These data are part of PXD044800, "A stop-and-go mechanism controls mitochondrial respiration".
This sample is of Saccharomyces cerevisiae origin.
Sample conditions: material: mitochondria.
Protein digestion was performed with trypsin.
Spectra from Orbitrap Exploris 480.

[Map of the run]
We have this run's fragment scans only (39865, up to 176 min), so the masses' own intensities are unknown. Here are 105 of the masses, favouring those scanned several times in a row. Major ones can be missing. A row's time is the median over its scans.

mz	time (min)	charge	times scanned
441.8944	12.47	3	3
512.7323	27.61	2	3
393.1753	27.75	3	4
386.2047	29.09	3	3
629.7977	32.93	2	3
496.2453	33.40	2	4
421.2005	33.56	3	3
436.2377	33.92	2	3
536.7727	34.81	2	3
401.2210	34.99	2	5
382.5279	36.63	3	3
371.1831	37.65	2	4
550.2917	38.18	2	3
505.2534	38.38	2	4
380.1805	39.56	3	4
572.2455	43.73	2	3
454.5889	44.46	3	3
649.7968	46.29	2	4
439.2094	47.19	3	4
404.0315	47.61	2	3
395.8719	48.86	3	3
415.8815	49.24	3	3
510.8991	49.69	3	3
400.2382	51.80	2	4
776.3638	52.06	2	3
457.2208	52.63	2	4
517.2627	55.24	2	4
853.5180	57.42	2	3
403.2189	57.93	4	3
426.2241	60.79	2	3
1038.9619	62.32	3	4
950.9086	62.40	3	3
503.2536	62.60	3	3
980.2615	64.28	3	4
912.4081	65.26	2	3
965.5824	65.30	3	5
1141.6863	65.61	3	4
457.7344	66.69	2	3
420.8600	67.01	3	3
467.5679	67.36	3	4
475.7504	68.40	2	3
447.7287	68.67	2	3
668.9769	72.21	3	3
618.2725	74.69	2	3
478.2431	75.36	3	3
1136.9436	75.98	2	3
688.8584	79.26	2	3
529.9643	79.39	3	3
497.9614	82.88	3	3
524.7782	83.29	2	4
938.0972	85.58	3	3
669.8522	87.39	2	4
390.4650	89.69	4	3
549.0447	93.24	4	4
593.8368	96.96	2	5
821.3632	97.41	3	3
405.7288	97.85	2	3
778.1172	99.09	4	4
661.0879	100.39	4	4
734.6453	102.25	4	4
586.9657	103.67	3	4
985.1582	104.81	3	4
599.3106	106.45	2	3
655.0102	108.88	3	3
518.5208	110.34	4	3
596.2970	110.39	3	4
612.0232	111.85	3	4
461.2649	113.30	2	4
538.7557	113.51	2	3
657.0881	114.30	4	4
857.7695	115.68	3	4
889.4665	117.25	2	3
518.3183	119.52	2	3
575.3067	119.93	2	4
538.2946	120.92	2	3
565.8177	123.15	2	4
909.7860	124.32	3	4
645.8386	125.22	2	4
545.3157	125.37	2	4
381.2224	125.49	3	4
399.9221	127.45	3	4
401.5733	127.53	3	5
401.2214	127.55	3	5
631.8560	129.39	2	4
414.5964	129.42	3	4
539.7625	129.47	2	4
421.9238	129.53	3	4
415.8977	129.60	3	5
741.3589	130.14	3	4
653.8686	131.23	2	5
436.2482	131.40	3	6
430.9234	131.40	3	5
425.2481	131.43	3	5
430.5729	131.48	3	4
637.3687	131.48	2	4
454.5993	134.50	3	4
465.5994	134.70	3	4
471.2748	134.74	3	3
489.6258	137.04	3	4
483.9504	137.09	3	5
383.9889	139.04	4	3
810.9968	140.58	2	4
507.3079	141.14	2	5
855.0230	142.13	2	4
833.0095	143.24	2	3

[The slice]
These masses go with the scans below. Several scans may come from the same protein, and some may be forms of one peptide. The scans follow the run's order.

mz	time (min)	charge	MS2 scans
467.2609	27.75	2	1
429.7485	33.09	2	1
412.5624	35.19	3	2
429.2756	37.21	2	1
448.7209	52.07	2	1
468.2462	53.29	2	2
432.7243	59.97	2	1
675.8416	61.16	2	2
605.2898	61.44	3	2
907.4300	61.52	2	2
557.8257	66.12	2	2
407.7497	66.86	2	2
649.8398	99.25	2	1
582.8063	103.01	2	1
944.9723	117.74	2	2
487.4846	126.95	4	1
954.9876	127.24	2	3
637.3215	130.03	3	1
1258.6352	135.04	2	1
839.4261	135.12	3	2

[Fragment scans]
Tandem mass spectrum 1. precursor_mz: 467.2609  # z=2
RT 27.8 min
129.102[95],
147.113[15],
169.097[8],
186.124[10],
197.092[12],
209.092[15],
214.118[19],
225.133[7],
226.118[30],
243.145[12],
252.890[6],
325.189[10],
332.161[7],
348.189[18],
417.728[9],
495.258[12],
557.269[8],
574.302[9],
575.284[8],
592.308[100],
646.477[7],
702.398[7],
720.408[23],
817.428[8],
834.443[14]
Ion assignments: 147.113 = y1+ +K, 348.189 = y3+ +SN, 495.258 = y4+ +F, 592.308 = y5+ +P, 720.408 = y6+ +K, 834.443 = y7+ +N, 417.728 = y7++, 214.118 = b2+ +VN, 129.102 = y1-H2O+, 243.145 = y2-H2O+, 574.302 = y5-H2O+, 575.284 = y5-NH3+, 702.398 = y6-H2O+, 817.428 = y7-NH3+, 197.092 = b2-NH3+, 325.189 = b3-NH3+, 186.124 = a2+, 332.161 = internal PFS
Best hit: VNKPFSNK (confident, 99%)

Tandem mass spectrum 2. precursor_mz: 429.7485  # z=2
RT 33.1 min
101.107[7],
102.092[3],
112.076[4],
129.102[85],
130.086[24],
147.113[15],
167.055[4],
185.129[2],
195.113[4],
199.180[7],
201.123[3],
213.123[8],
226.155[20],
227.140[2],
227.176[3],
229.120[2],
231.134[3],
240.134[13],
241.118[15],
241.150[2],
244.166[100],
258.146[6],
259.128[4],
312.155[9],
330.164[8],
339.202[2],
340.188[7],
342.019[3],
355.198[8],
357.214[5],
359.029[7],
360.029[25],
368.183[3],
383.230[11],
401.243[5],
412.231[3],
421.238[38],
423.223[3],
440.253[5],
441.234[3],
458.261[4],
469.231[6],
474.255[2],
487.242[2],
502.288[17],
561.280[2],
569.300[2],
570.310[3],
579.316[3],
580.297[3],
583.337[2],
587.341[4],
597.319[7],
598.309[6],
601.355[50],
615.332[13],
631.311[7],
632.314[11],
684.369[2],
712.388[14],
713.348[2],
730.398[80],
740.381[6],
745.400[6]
Ion assignments: 147.113 = y1+ +K, 244.166 = y2+ +P, 730.398 = y6+, 226.155 = b2+ +KP, 615.332 = b5+ +QNF, 712.388 = b6+ +P, 129.102 = y1-H2O+, 130.086 = y1-NH3+, 227.140 = y2-NH3+, 713.348 = y6-NH3+, 597.319 = b5-H2O+, 598.309 = b5-NH3+, 101.107 = a1+, 421.238 = precursor-NH3++
Best hit: KPQNFPK (leaning, 70%)

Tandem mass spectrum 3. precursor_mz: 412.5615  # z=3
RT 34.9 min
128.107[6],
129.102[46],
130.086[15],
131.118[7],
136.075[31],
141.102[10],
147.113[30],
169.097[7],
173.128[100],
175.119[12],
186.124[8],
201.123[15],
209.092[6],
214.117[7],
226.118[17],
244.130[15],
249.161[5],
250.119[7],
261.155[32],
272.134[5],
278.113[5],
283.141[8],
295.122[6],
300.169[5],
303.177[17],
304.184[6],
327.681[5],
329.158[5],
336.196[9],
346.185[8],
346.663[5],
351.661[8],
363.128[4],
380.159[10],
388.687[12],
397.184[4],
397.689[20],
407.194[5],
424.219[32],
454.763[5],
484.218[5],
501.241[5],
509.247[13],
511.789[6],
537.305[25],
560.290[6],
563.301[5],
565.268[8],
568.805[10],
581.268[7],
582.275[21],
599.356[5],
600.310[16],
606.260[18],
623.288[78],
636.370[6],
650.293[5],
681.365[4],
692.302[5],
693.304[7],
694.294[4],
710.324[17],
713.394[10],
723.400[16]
Ion assignments: 147.113 = y1+ +K, 261.155 = y2+ +N, 424.219 = y3+ +Y, 537.305 = y4+ +I, 636.370 = y5+ +V, 723.400 = y6+ +S, 454.763 = y7++ +K(cam), 511.789 = y8++ +N, 568.805 = y9++ +N, 214.117 = b2+ +VN, 600.310 = b5+ +NK(cam)S, 129.102 = y1-H2O+, 130.086 = y1-NH3+, 244.130 = y2-NH3+, 407.194 = y3-NH3+, 560.290 = y9-NH3++, 681.365 = b6-H2O+, 186.124 = a2+, 300.169 = a3+, 501.241 = internal NNK(cam)S, 136.075 = immonium Y
Best hit: VNNK(cam)SVIYNK (fairly confident, 90%)

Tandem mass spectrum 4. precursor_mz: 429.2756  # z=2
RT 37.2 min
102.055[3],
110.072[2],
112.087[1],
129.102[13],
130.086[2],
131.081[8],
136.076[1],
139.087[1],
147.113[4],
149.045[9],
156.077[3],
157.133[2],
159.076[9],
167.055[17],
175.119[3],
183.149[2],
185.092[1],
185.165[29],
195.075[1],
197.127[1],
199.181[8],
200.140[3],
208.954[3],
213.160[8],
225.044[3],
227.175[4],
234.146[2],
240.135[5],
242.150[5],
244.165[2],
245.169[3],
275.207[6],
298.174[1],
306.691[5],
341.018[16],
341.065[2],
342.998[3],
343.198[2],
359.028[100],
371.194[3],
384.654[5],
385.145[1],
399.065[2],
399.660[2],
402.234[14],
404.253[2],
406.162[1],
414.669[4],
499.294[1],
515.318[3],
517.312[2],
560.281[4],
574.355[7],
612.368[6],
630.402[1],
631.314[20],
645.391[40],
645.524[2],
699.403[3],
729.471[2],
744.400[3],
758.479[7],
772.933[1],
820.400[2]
Ion assignments: 147.113 = y1+ +K, 275.207 = y2+ +K, 404.253 = y3+ +E, 574.355 = y5+ +GL, 645.391 = y6+ +A, 758.479 = y7+ +I, 213.160 = b2+ +VI, 129.102 = y1-H2O+, 130.086 = y1-NH3+, 185.165 = a2+, 242.150 = internal IAG, 371.194 = internal AGLE, 102.055 = immonium E
Best hit: VIAGLEKK (fairly confident, 90%)

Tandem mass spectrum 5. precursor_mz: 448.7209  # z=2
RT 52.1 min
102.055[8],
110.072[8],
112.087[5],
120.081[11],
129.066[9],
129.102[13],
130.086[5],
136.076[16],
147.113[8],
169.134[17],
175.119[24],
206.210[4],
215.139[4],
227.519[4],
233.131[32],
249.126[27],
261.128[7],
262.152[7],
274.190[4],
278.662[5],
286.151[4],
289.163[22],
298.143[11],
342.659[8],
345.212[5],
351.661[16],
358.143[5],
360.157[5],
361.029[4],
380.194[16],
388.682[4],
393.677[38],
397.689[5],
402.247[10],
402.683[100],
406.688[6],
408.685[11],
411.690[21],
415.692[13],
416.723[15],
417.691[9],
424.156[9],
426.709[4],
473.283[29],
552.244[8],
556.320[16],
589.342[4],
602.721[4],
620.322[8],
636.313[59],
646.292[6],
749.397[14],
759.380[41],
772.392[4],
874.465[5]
Ion assignments: 175.119 = y1+ +R, 289.163 = y3+ +GG, 402.247 = y4+ +L, 473.283 = y5+ +A, 636.313 = y6+ +M(diox), 749.397 = y7+ +I, 261.128 = b2+ +M(ox)I, 424.156 = b3+ +M(diox), 360.157 = b3-CH4SO+, 233.131 = a2+, 416.723 = precursor-CH4SO++, 112.087 = immonium R-NH3
Best hit: M(ox)IM(diox)ALGGR (fairly confident, 90%)

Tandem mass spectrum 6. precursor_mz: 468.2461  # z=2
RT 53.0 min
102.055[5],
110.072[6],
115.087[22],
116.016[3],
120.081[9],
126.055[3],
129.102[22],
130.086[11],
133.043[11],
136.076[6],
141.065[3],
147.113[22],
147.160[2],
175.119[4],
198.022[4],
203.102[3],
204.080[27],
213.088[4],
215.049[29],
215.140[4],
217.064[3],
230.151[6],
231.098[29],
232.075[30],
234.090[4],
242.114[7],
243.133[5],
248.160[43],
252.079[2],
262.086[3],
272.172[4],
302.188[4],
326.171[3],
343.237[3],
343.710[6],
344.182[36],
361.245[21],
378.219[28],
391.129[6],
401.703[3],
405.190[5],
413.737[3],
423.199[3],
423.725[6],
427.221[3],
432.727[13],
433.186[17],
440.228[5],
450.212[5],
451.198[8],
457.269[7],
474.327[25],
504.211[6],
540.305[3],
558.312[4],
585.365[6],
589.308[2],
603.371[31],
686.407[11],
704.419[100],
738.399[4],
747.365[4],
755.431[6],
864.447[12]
Ion assignments: 147.113 = y1+ +K, 248.160 = y2+ +T, 361.245 = y3+ +L, 474.327 = y4+ +L, 603.371 = y5+ +E, 302.188 = y5++, 704.419 = y6+ +T, 864.447 = y7+ +C(cam), 432.727 = y7++, 232.075 = b2+ +AC(cam), 129.102 = y1-H2O+, 130.086 = y1-NH3+, 230.151 = y2-H2O+, 343.237 = y3-H2O+, 585.365 = y5-H2O+, 686.407 = y6-H2O+, 343.710 = y6-H2O++, 423.725 = y7-H2O++, 204.080 = a2+, 203.102 = internal TE-CO, 213.088 = internal TE-H2O, 215.140 = internal LT, 231.098 = internal TE, 234.090 = internal C(cam)T-CO, 243.133 = internal EL, 262.086 = internal C(cam)T, 326.171 = internal TEL-H2O, 344.182 = internal TEL, 391.129 = internal C(cam)TE, 457.269 = internal TELL, 504.211 = internal C(cam)TEL, 102.055 = immonium E, 133.043 = immonium C(cam)
Best hit: AC(cam)TELLTK (confident, 99%)

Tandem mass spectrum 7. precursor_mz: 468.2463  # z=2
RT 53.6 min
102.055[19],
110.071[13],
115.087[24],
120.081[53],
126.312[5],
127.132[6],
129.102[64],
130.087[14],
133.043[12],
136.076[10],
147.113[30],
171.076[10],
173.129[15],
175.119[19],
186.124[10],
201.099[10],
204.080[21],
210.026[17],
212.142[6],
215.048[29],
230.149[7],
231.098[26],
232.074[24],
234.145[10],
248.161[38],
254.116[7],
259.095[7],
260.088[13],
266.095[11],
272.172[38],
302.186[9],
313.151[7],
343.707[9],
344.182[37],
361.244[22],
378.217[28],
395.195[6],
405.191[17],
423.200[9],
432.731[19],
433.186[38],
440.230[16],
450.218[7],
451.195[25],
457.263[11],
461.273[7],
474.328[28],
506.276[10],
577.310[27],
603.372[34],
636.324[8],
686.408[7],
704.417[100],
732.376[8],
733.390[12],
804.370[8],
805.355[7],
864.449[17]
Same precursor as scan 6. The peaks in common include that scan's y2+, y3+, y4+, y5+, y5++, y6+, y7+ and y7++.
Ion assignments: 147.113 = y1+ +K, 248.161 = y2+ +T, 361.244 = y3+ +L, 474.328 = y4+ +L, 603.372 = y5+ +E, 302.186 = y5++, 704.417 = y6+ +T, 864.449 = y7+ +C(cam), 432.731 = y7++, 232.074 = b2+ +AC(cam), 129.102 = y1-H2O+, 130.087 = y1-NH3+, 230.149 = y2-H2O+, 686.408 = y6-H2O+, 343.707 = y6-H2O++, 204.080 = a2+, 344.182 = internal TEL, 457.263 = internal TELL, 102.055 = immonium E, 133.043 = immonium C(cam)
Best hit: AC(cam)TELLTK (confident, 99%)

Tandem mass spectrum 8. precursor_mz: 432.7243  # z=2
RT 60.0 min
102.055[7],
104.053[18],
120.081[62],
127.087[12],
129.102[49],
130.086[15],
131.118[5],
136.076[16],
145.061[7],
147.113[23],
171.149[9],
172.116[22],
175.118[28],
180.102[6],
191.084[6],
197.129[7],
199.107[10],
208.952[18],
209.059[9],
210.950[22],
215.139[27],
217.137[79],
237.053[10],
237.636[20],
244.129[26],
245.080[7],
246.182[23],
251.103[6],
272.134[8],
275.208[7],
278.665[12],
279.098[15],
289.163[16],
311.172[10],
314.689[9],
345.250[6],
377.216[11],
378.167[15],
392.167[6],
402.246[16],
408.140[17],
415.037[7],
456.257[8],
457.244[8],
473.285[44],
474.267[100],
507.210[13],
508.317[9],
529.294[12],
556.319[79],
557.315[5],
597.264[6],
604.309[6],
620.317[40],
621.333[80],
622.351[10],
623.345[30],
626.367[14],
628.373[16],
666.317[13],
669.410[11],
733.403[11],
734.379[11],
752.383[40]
Against scan 5, this peptide measures about 31.99 Da lighter. Shared peaks include that scan's y1+, y3+, y4+ and y5+. Shifted by that mass: scan 5's b3+ to 392.167.
Ion assignments: 175.118 = y1+ +R, 289.163 = y3+ +GG, 402.246 = y4+ +L, 473.285 = y5+ +A, 620.317 = y6+ +M(ox), 733.403 = y7+ +I, 392.167 = b3+ +MIM(ox), 272.134 = y3-NH3+, 456.257 = y5-NH3+, 556.319 = y6-CH4SO+, 217.137 = a2+, 104.053 = immonium M
Best hit: MIM(ox)ALGGR (confident, 99%)

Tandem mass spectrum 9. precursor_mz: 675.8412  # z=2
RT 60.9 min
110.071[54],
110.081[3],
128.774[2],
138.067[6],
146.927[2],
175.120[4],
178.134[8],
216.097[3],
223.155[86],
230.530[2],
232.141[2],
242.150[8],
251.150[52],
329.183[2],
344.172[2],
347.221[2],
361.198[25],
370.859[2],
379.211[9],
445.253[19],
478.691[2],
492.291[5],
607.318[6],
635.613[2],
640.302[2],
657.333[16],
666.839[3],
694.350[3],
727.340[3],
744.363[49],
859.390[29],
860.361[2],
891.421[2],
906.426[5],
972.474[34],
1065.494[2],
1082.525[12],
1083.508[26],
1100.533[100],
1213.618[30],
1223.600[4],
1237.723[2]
Ion assignments: 175.120 = y1+ +R, 232.141 = y2+ +G, 445.253 = y4+ +VN, 657.333 = y6+ +PD, 744.363 = y7+ +S, 859.390 = y8+ +D, 972.474 = y9+ +I, 1100.533 = y10+ +Q, 1213.618 = y11+ +I, 251.150 = b2+ +HI, 379.211 = b3+ +Q, 492.291 = b4+ +I, 607.318 = b5+ +D, 694.350 = b6+ +S, 906.426 = b8+ +PD, 640.302 = y6-NH3+, 727.340 = y7-NH3+, 1082.525 = y10-H2O+, 1083.508 = y10-NH3+, 361.198 = b3-H2O+, 223.155 = a2+, 666.839 = precursor-H2O++, 242.150 = internal IQ, 110.071 = immonium H
Best hit: HIQIDSPDVNGR (confident, 99%)

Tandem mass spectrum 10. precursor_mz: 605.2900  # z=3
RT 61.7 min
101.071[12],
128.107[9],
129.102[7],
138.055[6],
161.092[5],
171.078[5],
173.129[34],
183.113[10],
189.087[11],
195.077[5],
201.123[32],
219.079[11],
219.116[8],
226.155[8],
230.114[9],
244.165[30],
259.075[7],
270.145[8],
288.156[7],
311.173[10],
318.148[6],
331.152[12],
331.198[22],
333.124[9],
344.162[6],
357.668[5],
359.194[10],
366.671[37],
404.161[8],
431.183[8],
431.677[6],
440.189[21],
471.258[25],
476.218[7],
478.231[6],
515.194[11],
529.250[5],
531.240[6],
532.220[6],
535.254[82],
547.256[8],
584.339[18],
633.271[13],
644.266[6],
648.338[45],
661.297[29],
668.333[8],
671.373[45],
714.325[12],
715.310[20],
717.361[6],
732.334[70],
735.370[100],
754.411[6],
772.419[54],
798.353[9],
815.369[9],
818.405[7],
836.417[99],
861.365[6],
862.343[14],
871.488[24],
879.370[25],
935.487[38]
Ion assignments: 244.165 = y2+ +PK, 331.198 = y3+ +S, 478.231 = y4+ +M(ox), 535.254 = y5+ +G, 648.338 = y6+ +L, 735.370 = y7+ +S, 836.417 = y8+ +T, 935.487 = y9+ +V, 201.123 = b2+ +VT, 879.370 = b8+, 129.102 = y1-H2O+, 226.155 = y2-H2O+, 471.258 = y5-CH4SO+, 584.339 = y6-CH4SO+, 671.373 = y7-CH4SO+, 717.361 = y7-H2O+, 772.419 = y8-CH4SO+, 818.405 = y8-H2O+, 871.488 = y9-CH4SO+, 183.113 = b2-H2O+, 311.173 = b3-H2O+, 861.365 = b8-H2O+, 862.343 = b8-NH3+, 173.129 = a2+, 161.092 = internal TS-CO, 171.078 = internal TS-H2O, 189.087 = internal TS, 230.114 = internal TQ, 270.145 = internal VTS-H2O, 288.156 = internal VTS, 318.148 = internal LGM(ox), 359.194 = internal TSLG, 101.071 = immonium Q
Best hit: VTQMANAM(diox)VTSLGM(ox)SPK (tentative, 45%) or VTQM(diox)ANAMVTSLGM(ox)SPK (tentative, 40%)

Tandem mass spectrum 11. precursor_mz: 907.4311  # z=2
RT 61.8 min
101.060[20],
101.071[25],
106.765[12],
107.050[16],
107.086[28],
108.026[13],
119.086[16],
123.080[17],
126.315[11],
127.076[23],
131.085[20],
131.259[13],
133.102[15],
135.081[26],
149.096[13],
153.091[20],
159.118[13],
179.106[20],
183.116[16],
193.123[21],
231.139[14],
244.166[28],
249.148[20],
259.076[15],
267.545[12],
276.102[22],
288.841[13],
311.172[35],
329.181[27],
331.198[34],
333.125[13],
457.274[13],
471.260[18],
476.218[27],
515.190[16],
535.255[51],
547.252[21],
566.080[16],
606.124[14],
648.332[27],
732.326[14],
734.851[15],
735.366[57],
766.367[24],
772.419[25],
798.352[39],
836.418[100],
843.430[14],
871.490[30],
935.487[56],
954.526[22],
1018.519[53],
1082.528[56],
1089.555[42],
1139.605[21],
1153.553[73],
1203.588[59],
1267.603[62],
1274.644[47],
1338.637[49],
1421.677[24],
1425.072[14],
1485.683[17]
Ion assignments: 244.166 = y2+ +PK, 331.198 = y3+ +S, 1082.528 = y10+, 1153.553 = y11+ +A, 1267.603 = y12+ +N, 1338.637 = y13+ +A, 1485.683 = y14+ +M(ox), 329.181 = b3+ +VTQ, 476.218 = b4+ +M(ox), 547.252 = b5+ +A, 732.326 = b7+ +NA, 1421.677 = y14-CH4SO+, 798.352 = y15-H2O++, 183.116 = b2-H2O+, 311.172 = b3-H2O+, 333.125 = internal M(ox)AN, 101.071 = immonium Q
Best hit: VTQM(ox)ANAMVTSLGM(diox)SPK (doubtful, 20%) or VTQM(ox)ANAM(diox)VTSLGMSPK (doubtful, 10%) or VTQMANAM(diox)VTSLGM(ox)SPK (doubtful, 5%)

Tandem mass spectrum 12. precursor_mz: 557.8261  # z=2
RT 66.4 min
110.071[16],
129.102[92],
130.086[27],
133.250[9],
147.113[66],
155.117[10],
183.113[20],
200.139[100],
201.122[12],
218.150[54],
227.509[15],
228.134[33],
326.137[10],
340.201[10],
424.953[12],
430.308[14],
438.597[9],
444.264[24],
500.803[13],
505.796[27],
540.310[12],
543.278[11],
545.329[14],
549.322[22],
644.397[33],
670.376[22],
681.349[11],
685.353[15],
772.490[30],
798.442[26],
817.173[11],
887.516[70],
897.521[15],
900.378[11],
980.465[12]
Ion assignments: 147.113 = y1+ +K, 218.150 = y2+ +A, 430.308 = y4+ +LV, 545.329 = y5+ +D, 644.397 = y6+ +V, 772.490 = y7+ +K, 887.516 = y8+ +D, 444.264 = y8++, 500.803 = y9++ +L, 228.134 = b2+ +NL, 685.353 = b6+, 798.442 = b7+ +L, 129.102 = y1-H2O+, 130.086 = y1-NH3+, 201.122 = y2-NH3+, 326.137 = b3-NH3+, 200.139 = a2+, 549.322 = precursor-NH3++
Best hit: NLDKVDLVAK (confident, 99%)

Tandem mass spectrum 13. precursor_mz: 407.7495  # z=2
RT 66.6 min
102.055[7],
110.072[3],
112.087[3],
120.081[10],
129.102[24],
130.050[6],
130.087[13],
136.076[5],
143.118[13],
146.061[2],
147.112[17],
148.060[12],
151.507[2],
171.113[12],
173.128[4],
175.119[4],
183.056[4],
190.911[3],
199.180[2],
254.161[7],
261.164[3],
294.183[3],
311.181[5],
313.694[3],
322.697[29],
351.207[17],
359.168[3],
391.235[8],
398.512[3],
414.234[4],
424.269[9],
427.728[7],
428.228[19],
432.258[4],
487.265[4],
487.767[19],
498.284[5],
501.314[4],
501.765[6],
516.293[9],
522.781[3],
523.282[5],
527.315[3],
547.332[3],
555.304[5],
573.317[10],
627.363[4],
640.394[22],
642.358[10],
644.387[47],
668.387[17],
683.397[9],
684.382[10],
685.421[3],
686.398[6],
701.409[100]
Ion assignments: 147.112 = y1+ +K, 294.183 = y2+ +F, 391.235 = y3+ +P, 547.332 = y4+ +R, 644.387 = y5+ +P, 322.697 = y5++, 701.409 = y6+ +G, 351.207 = y6++, 171.113 = b2+ +LG, 424.269 = b4+ +PR, 261.164 = b5++ +P, 668.387 = b6+ +F, 129.102 = y1-H2O+, 130.087 = y1-NH3+, 627.363 = y5-NH3+, 684.382 = y6-NH3+, 143.118 = a2+, 640.394 = a6+, 254.161 = internal PR, 311.181 = internal GPR, 498.284 = internal PRPF, 112.087 = immonium R-NH3, 120.081 = immonium F
Best hit: LGPRPFK (confident, 99%)

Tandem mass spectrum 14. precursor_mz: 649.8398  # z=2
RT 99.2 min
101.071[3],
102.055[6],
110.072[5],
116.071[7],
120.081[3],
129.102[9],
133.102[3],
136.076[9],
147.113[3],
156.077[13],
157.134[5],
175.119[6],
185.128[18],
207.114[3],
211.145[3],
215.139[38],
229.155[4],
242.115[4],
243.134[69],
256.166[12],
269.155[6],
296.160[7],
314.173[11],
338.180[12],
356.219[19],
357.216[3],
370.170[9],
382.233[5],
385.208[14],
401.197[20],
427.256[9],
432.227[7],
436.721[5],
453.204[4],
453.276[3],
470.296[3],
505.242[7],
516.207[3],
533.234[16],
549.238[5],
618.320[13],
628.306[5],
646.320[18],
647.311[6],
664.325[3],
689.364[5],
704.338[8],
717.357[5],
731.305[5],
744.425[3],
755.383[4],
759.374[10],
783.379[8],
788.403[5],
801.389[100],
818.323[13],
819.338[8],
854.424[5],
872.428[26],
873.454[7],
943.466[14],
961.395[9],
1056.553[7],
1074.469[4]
Ion assignments: 156.077 = y1+ +H, 432.227 = y3+ +YL, 647.311 = y5+ +SQ, 704.338 = y6+ +G, 801.389 = y7+ +P, 401.197 = y7++, 872.428 = y8+ +A, 436.721 = y8++, 943.466 = y9+ +A, 1056.553 = y10+ +L, 243.134 = b2+ +LE, 356.219 = b3+ +L, 427.256 = b4+ +A, 783.379 = y7-H2O+, 854.424 = y8-H2O+, 215.139 = a2+, 157.134 = internal LA-CO, 185.128 = internal LA, 242.115 = internal PGS, 256.166 = internal LAA, 296.160 = internal ELA-H2O, 314.173 = internal ELA, 370.170 = internal PGSQ, 385.208 = internal ELAA, 533.234 = internal PGSQY, 646.320 = internal PGSQYL, 101.071 = immonium Q, 102.055 = immonium E, 110.072 = immonium H, 136.076 = immonium Y
Best hit: LELAAPGSQYLH (confident, 99%)

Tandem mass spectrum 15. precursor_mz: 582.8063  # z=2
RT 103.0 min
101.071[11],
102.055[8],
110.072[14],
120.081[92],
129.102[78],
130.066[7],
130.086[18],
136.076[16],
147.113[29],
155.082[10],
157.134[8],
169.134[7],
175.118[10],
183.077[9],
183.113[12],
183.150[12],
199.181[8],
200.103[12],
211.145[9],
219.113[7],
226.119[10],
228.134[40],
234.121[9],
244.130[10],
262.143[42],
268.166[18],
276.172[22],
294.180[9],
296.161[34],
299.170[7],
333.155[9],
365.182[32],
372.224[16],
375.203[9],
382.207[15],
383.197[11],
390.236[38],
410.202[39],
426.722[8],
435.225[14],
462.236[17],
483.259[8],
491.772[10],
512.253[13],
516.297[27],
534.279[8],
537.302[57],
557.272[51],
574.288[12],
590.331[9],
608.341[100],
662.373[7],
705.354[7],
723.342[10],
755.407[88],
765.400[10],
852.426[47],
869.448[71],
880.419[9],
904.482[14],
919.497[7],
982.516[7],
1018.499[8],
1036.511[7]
Ion assignments: no assignments
Best hit: none found

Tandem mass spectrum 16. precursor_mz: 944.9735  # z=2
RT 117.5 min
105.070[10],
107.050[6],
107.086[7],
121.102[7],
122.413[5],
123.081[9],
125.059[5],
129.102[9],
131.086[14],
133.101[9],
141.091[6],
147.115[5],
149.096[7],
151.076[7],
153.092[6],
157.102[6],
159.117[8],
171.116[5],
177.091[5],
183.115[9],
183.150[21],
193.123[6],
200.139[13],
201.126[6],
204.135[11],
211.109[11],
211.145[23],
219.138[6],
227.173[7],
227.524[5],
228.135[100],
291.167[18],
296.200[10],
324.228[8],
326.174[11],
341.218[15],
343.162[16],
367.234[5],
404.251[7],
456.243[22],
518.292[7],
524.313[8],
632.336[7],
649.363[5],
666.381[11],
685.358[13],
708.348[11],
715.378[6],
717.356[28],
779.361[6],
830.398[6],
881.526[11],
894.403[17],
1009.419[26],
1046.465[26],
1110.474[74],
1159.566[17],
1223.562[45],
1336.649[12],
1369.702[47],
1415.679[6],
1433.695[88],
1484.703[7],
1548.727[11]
Ion assignments: 147.115 = y1+ +K, 204.135 = y2+ +G, 291.167 = y3+ +S, 404.251 = y4+ +L, 518.292 = y5+ +N, 632.336 = y6+ +N, 779.361 = y7+ +M(ox), 894.403 = y8+ +D, 1009.419 = y9+ +D, 1110.474 = y10+ +T, 1223.562 = y11+ +L, 1336.649 = y12+ +L, 1433.695 = y13+ +P, 717.356 = y13++, 1548.727 = y14+ +D, 228.135 = b2+ +LN, 341.218 = b3+ +L, 456.243 = b4+ +D, 666.381 = b6+ +PL, 129.102 = y1-H2O+, 715.378 = y7-CH4SO+, 830.398 = y8-CH4SO+, 1159.566 = y11-CH4SO+, 1369.702 = y13-CH4SO+, 1415.679 = y13-H2O+, 708.348 = y13-H2O++, 211.109 = b2-NH3+, 649.363 = b6-NH3+, 200.139 = a2+, 183.150 = internal PL-CO, 211.145 = internal PL, 227.173 = internal LL, 324.228 = internal PLL, 326.174 = internal LDP, 343.162 = internal NLD
Best hit: LNLDPLLTDDM(ox)NNLSGK (confident, 99%)

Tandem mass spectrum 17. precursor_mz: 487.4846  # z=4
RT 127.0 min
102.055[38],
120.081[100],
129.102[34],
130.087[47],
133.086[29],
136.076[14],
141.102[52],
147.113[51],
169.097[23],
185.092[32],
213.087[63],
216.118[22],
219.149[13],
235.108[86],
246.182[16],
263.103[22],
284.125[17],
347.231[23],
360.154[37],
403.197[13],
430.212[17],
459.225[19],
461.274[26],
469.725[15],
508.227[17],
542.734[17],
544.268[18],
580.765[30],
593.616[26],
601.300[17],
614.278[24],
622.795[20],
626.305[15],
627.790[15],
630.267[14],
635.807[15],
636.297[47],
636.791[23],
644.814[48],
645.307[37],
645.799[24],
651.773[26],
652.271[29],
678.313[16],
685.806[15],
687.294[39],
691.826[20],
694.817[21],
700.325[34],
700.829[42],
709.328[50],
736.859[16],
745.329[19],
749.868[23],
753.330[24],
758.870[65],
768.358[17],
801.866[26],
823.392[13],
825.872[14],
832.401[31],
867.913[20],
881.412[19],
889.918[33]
Ion assignments: no assignments
Best hit: not identified

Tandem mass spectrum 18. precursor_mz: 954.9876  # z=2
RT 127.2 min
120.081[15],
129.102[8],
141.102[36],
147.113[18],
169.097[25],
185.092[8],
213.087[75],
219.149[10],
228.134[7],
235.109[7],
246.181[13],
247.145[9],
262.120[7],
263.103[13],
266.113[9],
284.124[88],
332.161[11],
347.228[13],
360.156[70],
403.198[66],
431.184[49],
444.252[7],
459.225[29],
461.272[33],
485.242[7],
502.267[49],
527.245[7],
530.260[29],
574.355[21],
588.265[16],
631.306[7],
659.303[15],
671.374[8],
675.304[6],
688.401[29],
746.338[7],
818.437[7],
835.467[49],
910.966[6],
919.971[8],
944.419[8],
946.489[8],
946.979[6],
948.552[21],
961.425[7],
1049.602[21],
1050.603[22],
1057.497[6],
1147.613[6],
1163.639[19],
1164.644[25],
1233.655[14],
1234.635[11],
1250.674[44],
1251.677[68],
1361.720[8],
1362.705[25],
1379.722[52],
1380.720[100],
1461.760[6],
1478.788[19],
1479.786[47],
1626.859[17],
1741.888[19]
Ion assignments: 147.113 = y1+ +K, 246.181 = y2+ +V, 347.228 = y3+ +T, 461.272 = y4+ +N, 574.355 = y5+ +L, 688.401 = y6+ +N, 835.467 = y7+ +F, 948.552 = y8+ +I, 1049.602 = y9+ +T, 1163.639 = y10+ +N, 1250.674 = y11+ +S, 1379.722 = y12+ +E, 1478.788 = y13+ +V, 169.097 = b2+ +AP, 284.124 = b3+ +D, 530.260 = b5+ +FV, 659.303 = b6+ +E, 746.338 = b7+ +S, 961.425 = b9+ +NT, 129.102 = y1-H2O+, 671.374 = y6-NH3+, 818.437 = y7-NH3+, 1233.655 = y11-NH3+, 1461.760 = y13-NH3+, 910.966 = y16-NH3++, 266.113 = b3-H2O+, 141.102 = a2+, 502.267 = a5+, 631.306 = a6+, 185.092 = internal PD-CO, 213.087 = internal PD, 219.149 = internal FV-CO, 228.134 = internal NL, 235.109 = internal DF-CO, 247.145 = internal FV, 262.120 = internal FN, 263.103 = internal DF, 360.156 = internal PDF, 459.225 = internal PDFV, 588.265 = internal PDFVE, 120.081 = immonium F, 1050.603 = y9+ iso1, 1164.644 = y10+ iso1
Best hit: APDFVESNTIFNLNTVK (confident, 99%)

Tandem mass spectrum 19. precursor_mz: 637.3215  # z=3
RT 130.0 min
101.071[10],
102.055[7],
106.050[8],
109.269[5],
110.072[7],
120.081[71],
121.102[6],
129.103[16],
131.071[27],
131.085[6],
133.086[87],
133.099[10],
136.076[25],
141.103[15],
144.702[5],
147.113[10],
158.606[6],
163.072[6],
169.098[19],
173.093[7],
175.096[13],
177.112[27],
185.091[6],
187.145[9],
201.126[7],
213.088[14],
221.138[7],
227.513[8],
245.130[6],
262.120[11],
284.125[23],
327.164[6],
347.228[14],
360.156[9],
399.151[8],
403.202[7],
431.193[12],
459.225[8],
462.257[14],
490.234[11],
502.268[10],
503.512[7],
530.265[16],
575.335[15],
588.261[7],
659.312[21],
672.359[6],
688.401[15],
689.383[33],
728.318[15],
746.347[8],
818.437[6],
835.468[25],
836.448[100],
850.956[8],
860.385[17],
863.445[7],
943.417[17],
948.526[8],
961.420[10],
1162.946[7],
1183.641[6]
Compared with scan 18, the neutral mass is about 0.98 Da heavier. Shared peaks include that scan's b2+, b3+, b5+, b6+, b7+, b9+, y1+ and y3+. Moved by the same mass: scan 18's y4+ to 462.257, y5+ to 575.335, y6+ to 689.383, y7+ to 836.448.
Ion assignments: 147.113 = y1+ +K, 347.228 = y3+ +TV, 462.257 = y4+ +N(deam), 575.335 = y5+ +L, 689.383 = y6+ +N, 836.448 = y7+ +F, 169.098 = b2+ +AP, 284.125 = b3+ +D, 431.193 = b4+ +F, 530.265 = b5+ +V, 659.312 = b6+ +E, 746.347 = b7+ +S, 860.385 = b8+ +N, 961.420 = b9+ +T, 129.103 = y1-H2O+, 672.359 = y6-NH3+, 818.437 = y7-H2O+, 728.318 = b7-H2O+, 943.417 = b9-H2O+, 141.103 = a2+, 502.268 = a5+, 185.091 = internal PD-CO, 213.088 = internal PD, 262.120 = internal FN, 360.156 = internal PDF, 459.225 = internal PDFV, 490.234 = internal FNLN(deam), 102.055 = immonium E, 120.081 = immonium F
Best hit: APDFVESNTIFNLN(deam)TVK (confident, 98%)

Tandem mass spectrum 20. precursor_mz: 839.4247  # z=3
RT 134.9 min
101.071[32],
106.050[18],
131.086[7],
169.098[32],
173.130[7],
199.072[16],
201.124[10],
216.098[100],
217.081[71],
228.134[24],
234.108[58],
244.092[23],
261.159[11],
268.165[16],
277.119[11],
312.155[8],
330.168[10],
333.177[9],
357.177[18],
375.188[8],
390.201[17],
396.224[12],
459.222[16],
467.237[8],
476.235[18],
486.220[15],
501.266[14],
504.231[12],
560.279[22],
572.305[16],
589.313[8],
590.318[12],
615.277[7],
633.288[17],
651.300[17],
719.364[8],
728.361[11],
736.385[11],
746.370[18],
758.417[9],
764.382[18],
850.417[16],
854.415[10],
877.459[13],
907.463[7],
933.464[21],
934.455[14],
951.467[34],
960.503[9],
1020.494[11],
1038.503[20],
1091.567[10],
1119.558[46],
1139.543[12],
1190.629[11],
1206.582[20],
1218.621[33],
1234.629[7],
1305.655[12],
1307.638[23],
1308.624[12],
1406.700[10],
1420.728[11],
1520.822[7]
Ion assignments: 106.050 = y1+ +S, 234.108 = y2+ +Q, 333.177 = y3+ +V, 501.266 = y5+ +PA, 375.188 = b4+, 504.231 = b5+ +E, 651.300 = b6+ +F, 764.382 = b7+ +L, 877.459 = b8+ +L, 216.098 = y2-H2O+, 217.081 = y2-NH3+, 244.092 = b3-H2O+, 357.177 = b4-H2O+, 486.220 = b5-H2O+, 633.288 = b6-H2O+, 746.370 = b7-H2O+, 960.503 = b9-H2O+, 476.235 = a5+, 736.385 = a7+, 169.098 = internal PA, 173.130 = internal SI-CO, 201.124 = internal SI, 228.134 = internal VQ, 261.159 = internal FL, 268.165 = internal PAV, 277.119 = internal EF, 312.155 = internal SIE-H2O, 330.168 = internal SIE, 390.201 = internal IEF, 396.224 = internal PAVQ, 589.313 = internal PPAVHS, 101.071 = immonium Q
Best hit: SSSIEFLLTSPPAVHSFNTPAVQS (fairly confident, 90%)

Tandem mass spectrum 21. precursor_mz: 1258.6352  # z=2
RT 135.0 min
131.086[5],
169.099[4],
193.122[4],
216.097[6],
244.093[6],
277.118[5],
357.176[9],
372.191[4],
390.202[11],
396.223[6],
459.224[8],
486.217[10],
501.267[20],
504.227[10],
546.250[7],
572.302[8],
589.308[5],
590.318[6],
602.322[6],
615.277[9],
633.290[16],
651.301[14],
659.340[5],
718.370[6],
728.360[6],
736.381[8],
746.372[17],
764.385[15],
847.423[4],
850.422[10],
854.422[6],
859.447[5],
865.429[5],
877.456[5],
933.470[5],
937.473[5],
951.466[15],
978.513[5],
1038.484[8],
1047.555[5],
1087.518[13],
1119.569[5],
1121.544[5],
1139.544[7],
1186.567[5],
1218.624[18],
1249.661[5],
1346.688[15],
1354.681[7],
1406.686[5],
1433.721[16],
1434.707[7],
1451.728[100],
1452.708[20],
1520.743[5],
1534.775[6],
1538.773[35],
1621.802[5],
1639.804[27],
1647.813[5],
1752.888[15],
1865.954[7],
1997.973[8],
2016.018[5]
The same neutral mass as scan 20, in a different charge state and at about the same time. Recurring here: that scan's b5+, b6+, b7+, b8+ and y5+.
Ion assignments: 501.267 = y5+, 602.322 = y6+ +T, 1087.518 = y10+, 1186.567 = y11+ +V, 1354.681 = y13+ +PA, 1451.728 = y14+ +P, 1538.773 = y15+ +S, 1639.804 = y16+ +T, 1752.888 = y17+ +L, 1865.954 = y18+ +L, 504.227 = b5+, 651.301 = b6+ +F, 764.385 = b7+ +L, 877.456 = b8+ +L, 978.513 = b9+ +T, 2016.018 = b19+, 216.097 = y2-H2O+, 1433.721 = y14-H2O+, 1434.707 = y14-NH3+, 1520.743 = y15-H2O+, 1621.802 = y16-H2O+, 1119.569 = y21-NH3++, 244.093 = b3-H2O+, 357.176 = b4-H2O+, 486.217 = b5-H2O+, 633.290 = b6-H2O+, 746.372 = b7-H2O+, 859.447 = b8-H2O+, 1047.555 = b10-H2O+, 1997.973 = b19-H2O+, 169.099 = internal PA, 277.118 = internal EF, 372.191 = internal IEF-H2O, 390.202 = internal IEF, 396.223 = internal PAVQ, 589.308 = internal PPAVHS
Best hit: SSSIEFLLTSPPAVHSFNTPAVQS (fairly confident, 90%)

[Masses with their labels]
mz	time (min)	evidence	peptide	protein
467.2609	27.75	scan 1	VNKPFSNK	AFG3
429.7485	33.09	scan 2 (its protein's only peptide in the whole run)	KPQNFPK (uncertain)	DBF4, if the peptide is right (rests on one peptide)
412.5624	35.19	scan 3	VNNK(cam)SVIYNK	COX1
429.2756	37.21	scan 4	VIAGLEKK	AFG3
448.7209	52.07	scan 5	M(ox)IM(diox)ALGGR	AFG3
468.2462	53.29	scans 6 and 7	AC(cam)TELLTK	AFG3
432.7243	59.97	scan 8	MIM(ox)ALGGR	AFG3
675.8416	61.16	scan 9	HIQIDSPDVNGR	AFG3
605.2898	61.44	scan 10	VTQMANAM(diox)VTSLGM(ox)SPK (site uncertain)	AFG3
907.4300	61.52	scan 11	VTQM(ox)ANAMVTSLGM(diox)SPK (only a guess)	AFG3, if the peptide is right
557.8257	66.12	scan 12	NLDKVDLVAK	AFG3
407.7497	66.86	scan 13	LGPRPFK	AFG3
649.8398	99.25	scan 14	LELAAPGSQYLH	COX1 (or a close relative)
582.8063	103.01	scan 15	no label	-
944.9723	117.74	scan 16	LNLDPLLTDDM(ox)NNLSGK	AFG3
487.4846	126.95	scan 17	no label	-
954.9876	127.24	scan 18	APDFVESNTIFNLNTVK	COX1
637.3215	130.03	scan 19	APDFVESNTIFNLN(deam)TVK	COX1
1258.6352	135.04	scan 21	SSSIEFLLTSPPAVHSFNTPAVQS	COX1
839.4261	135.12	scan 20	SSSIEFLLTSPPAVHSFNTPAVQS	COX1

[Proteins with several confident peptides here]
- Scans 1, 4, 5, 6, 7, 8, 9, 10, 12, 13 and 16: 9 peptides of Mitochondrial inner membrane m-AAA protease component YTA10 (AFG3, P39925). These scans cover residues 454-465, 476-492, 536-543, 610-617, 638-654, 669-676, 695-712 and 729-735 of its 761 residues. Scan 11 may belong here too.
- Scans 3, 14, 18, 19, 20 and 21: 4 peptides of Cytochrome c oxidase subunit 1 (COX1, P00401). These scans cover residues 38-49 and 484-534 of its 534 residues. 1 of the peptides could also come from a close relative.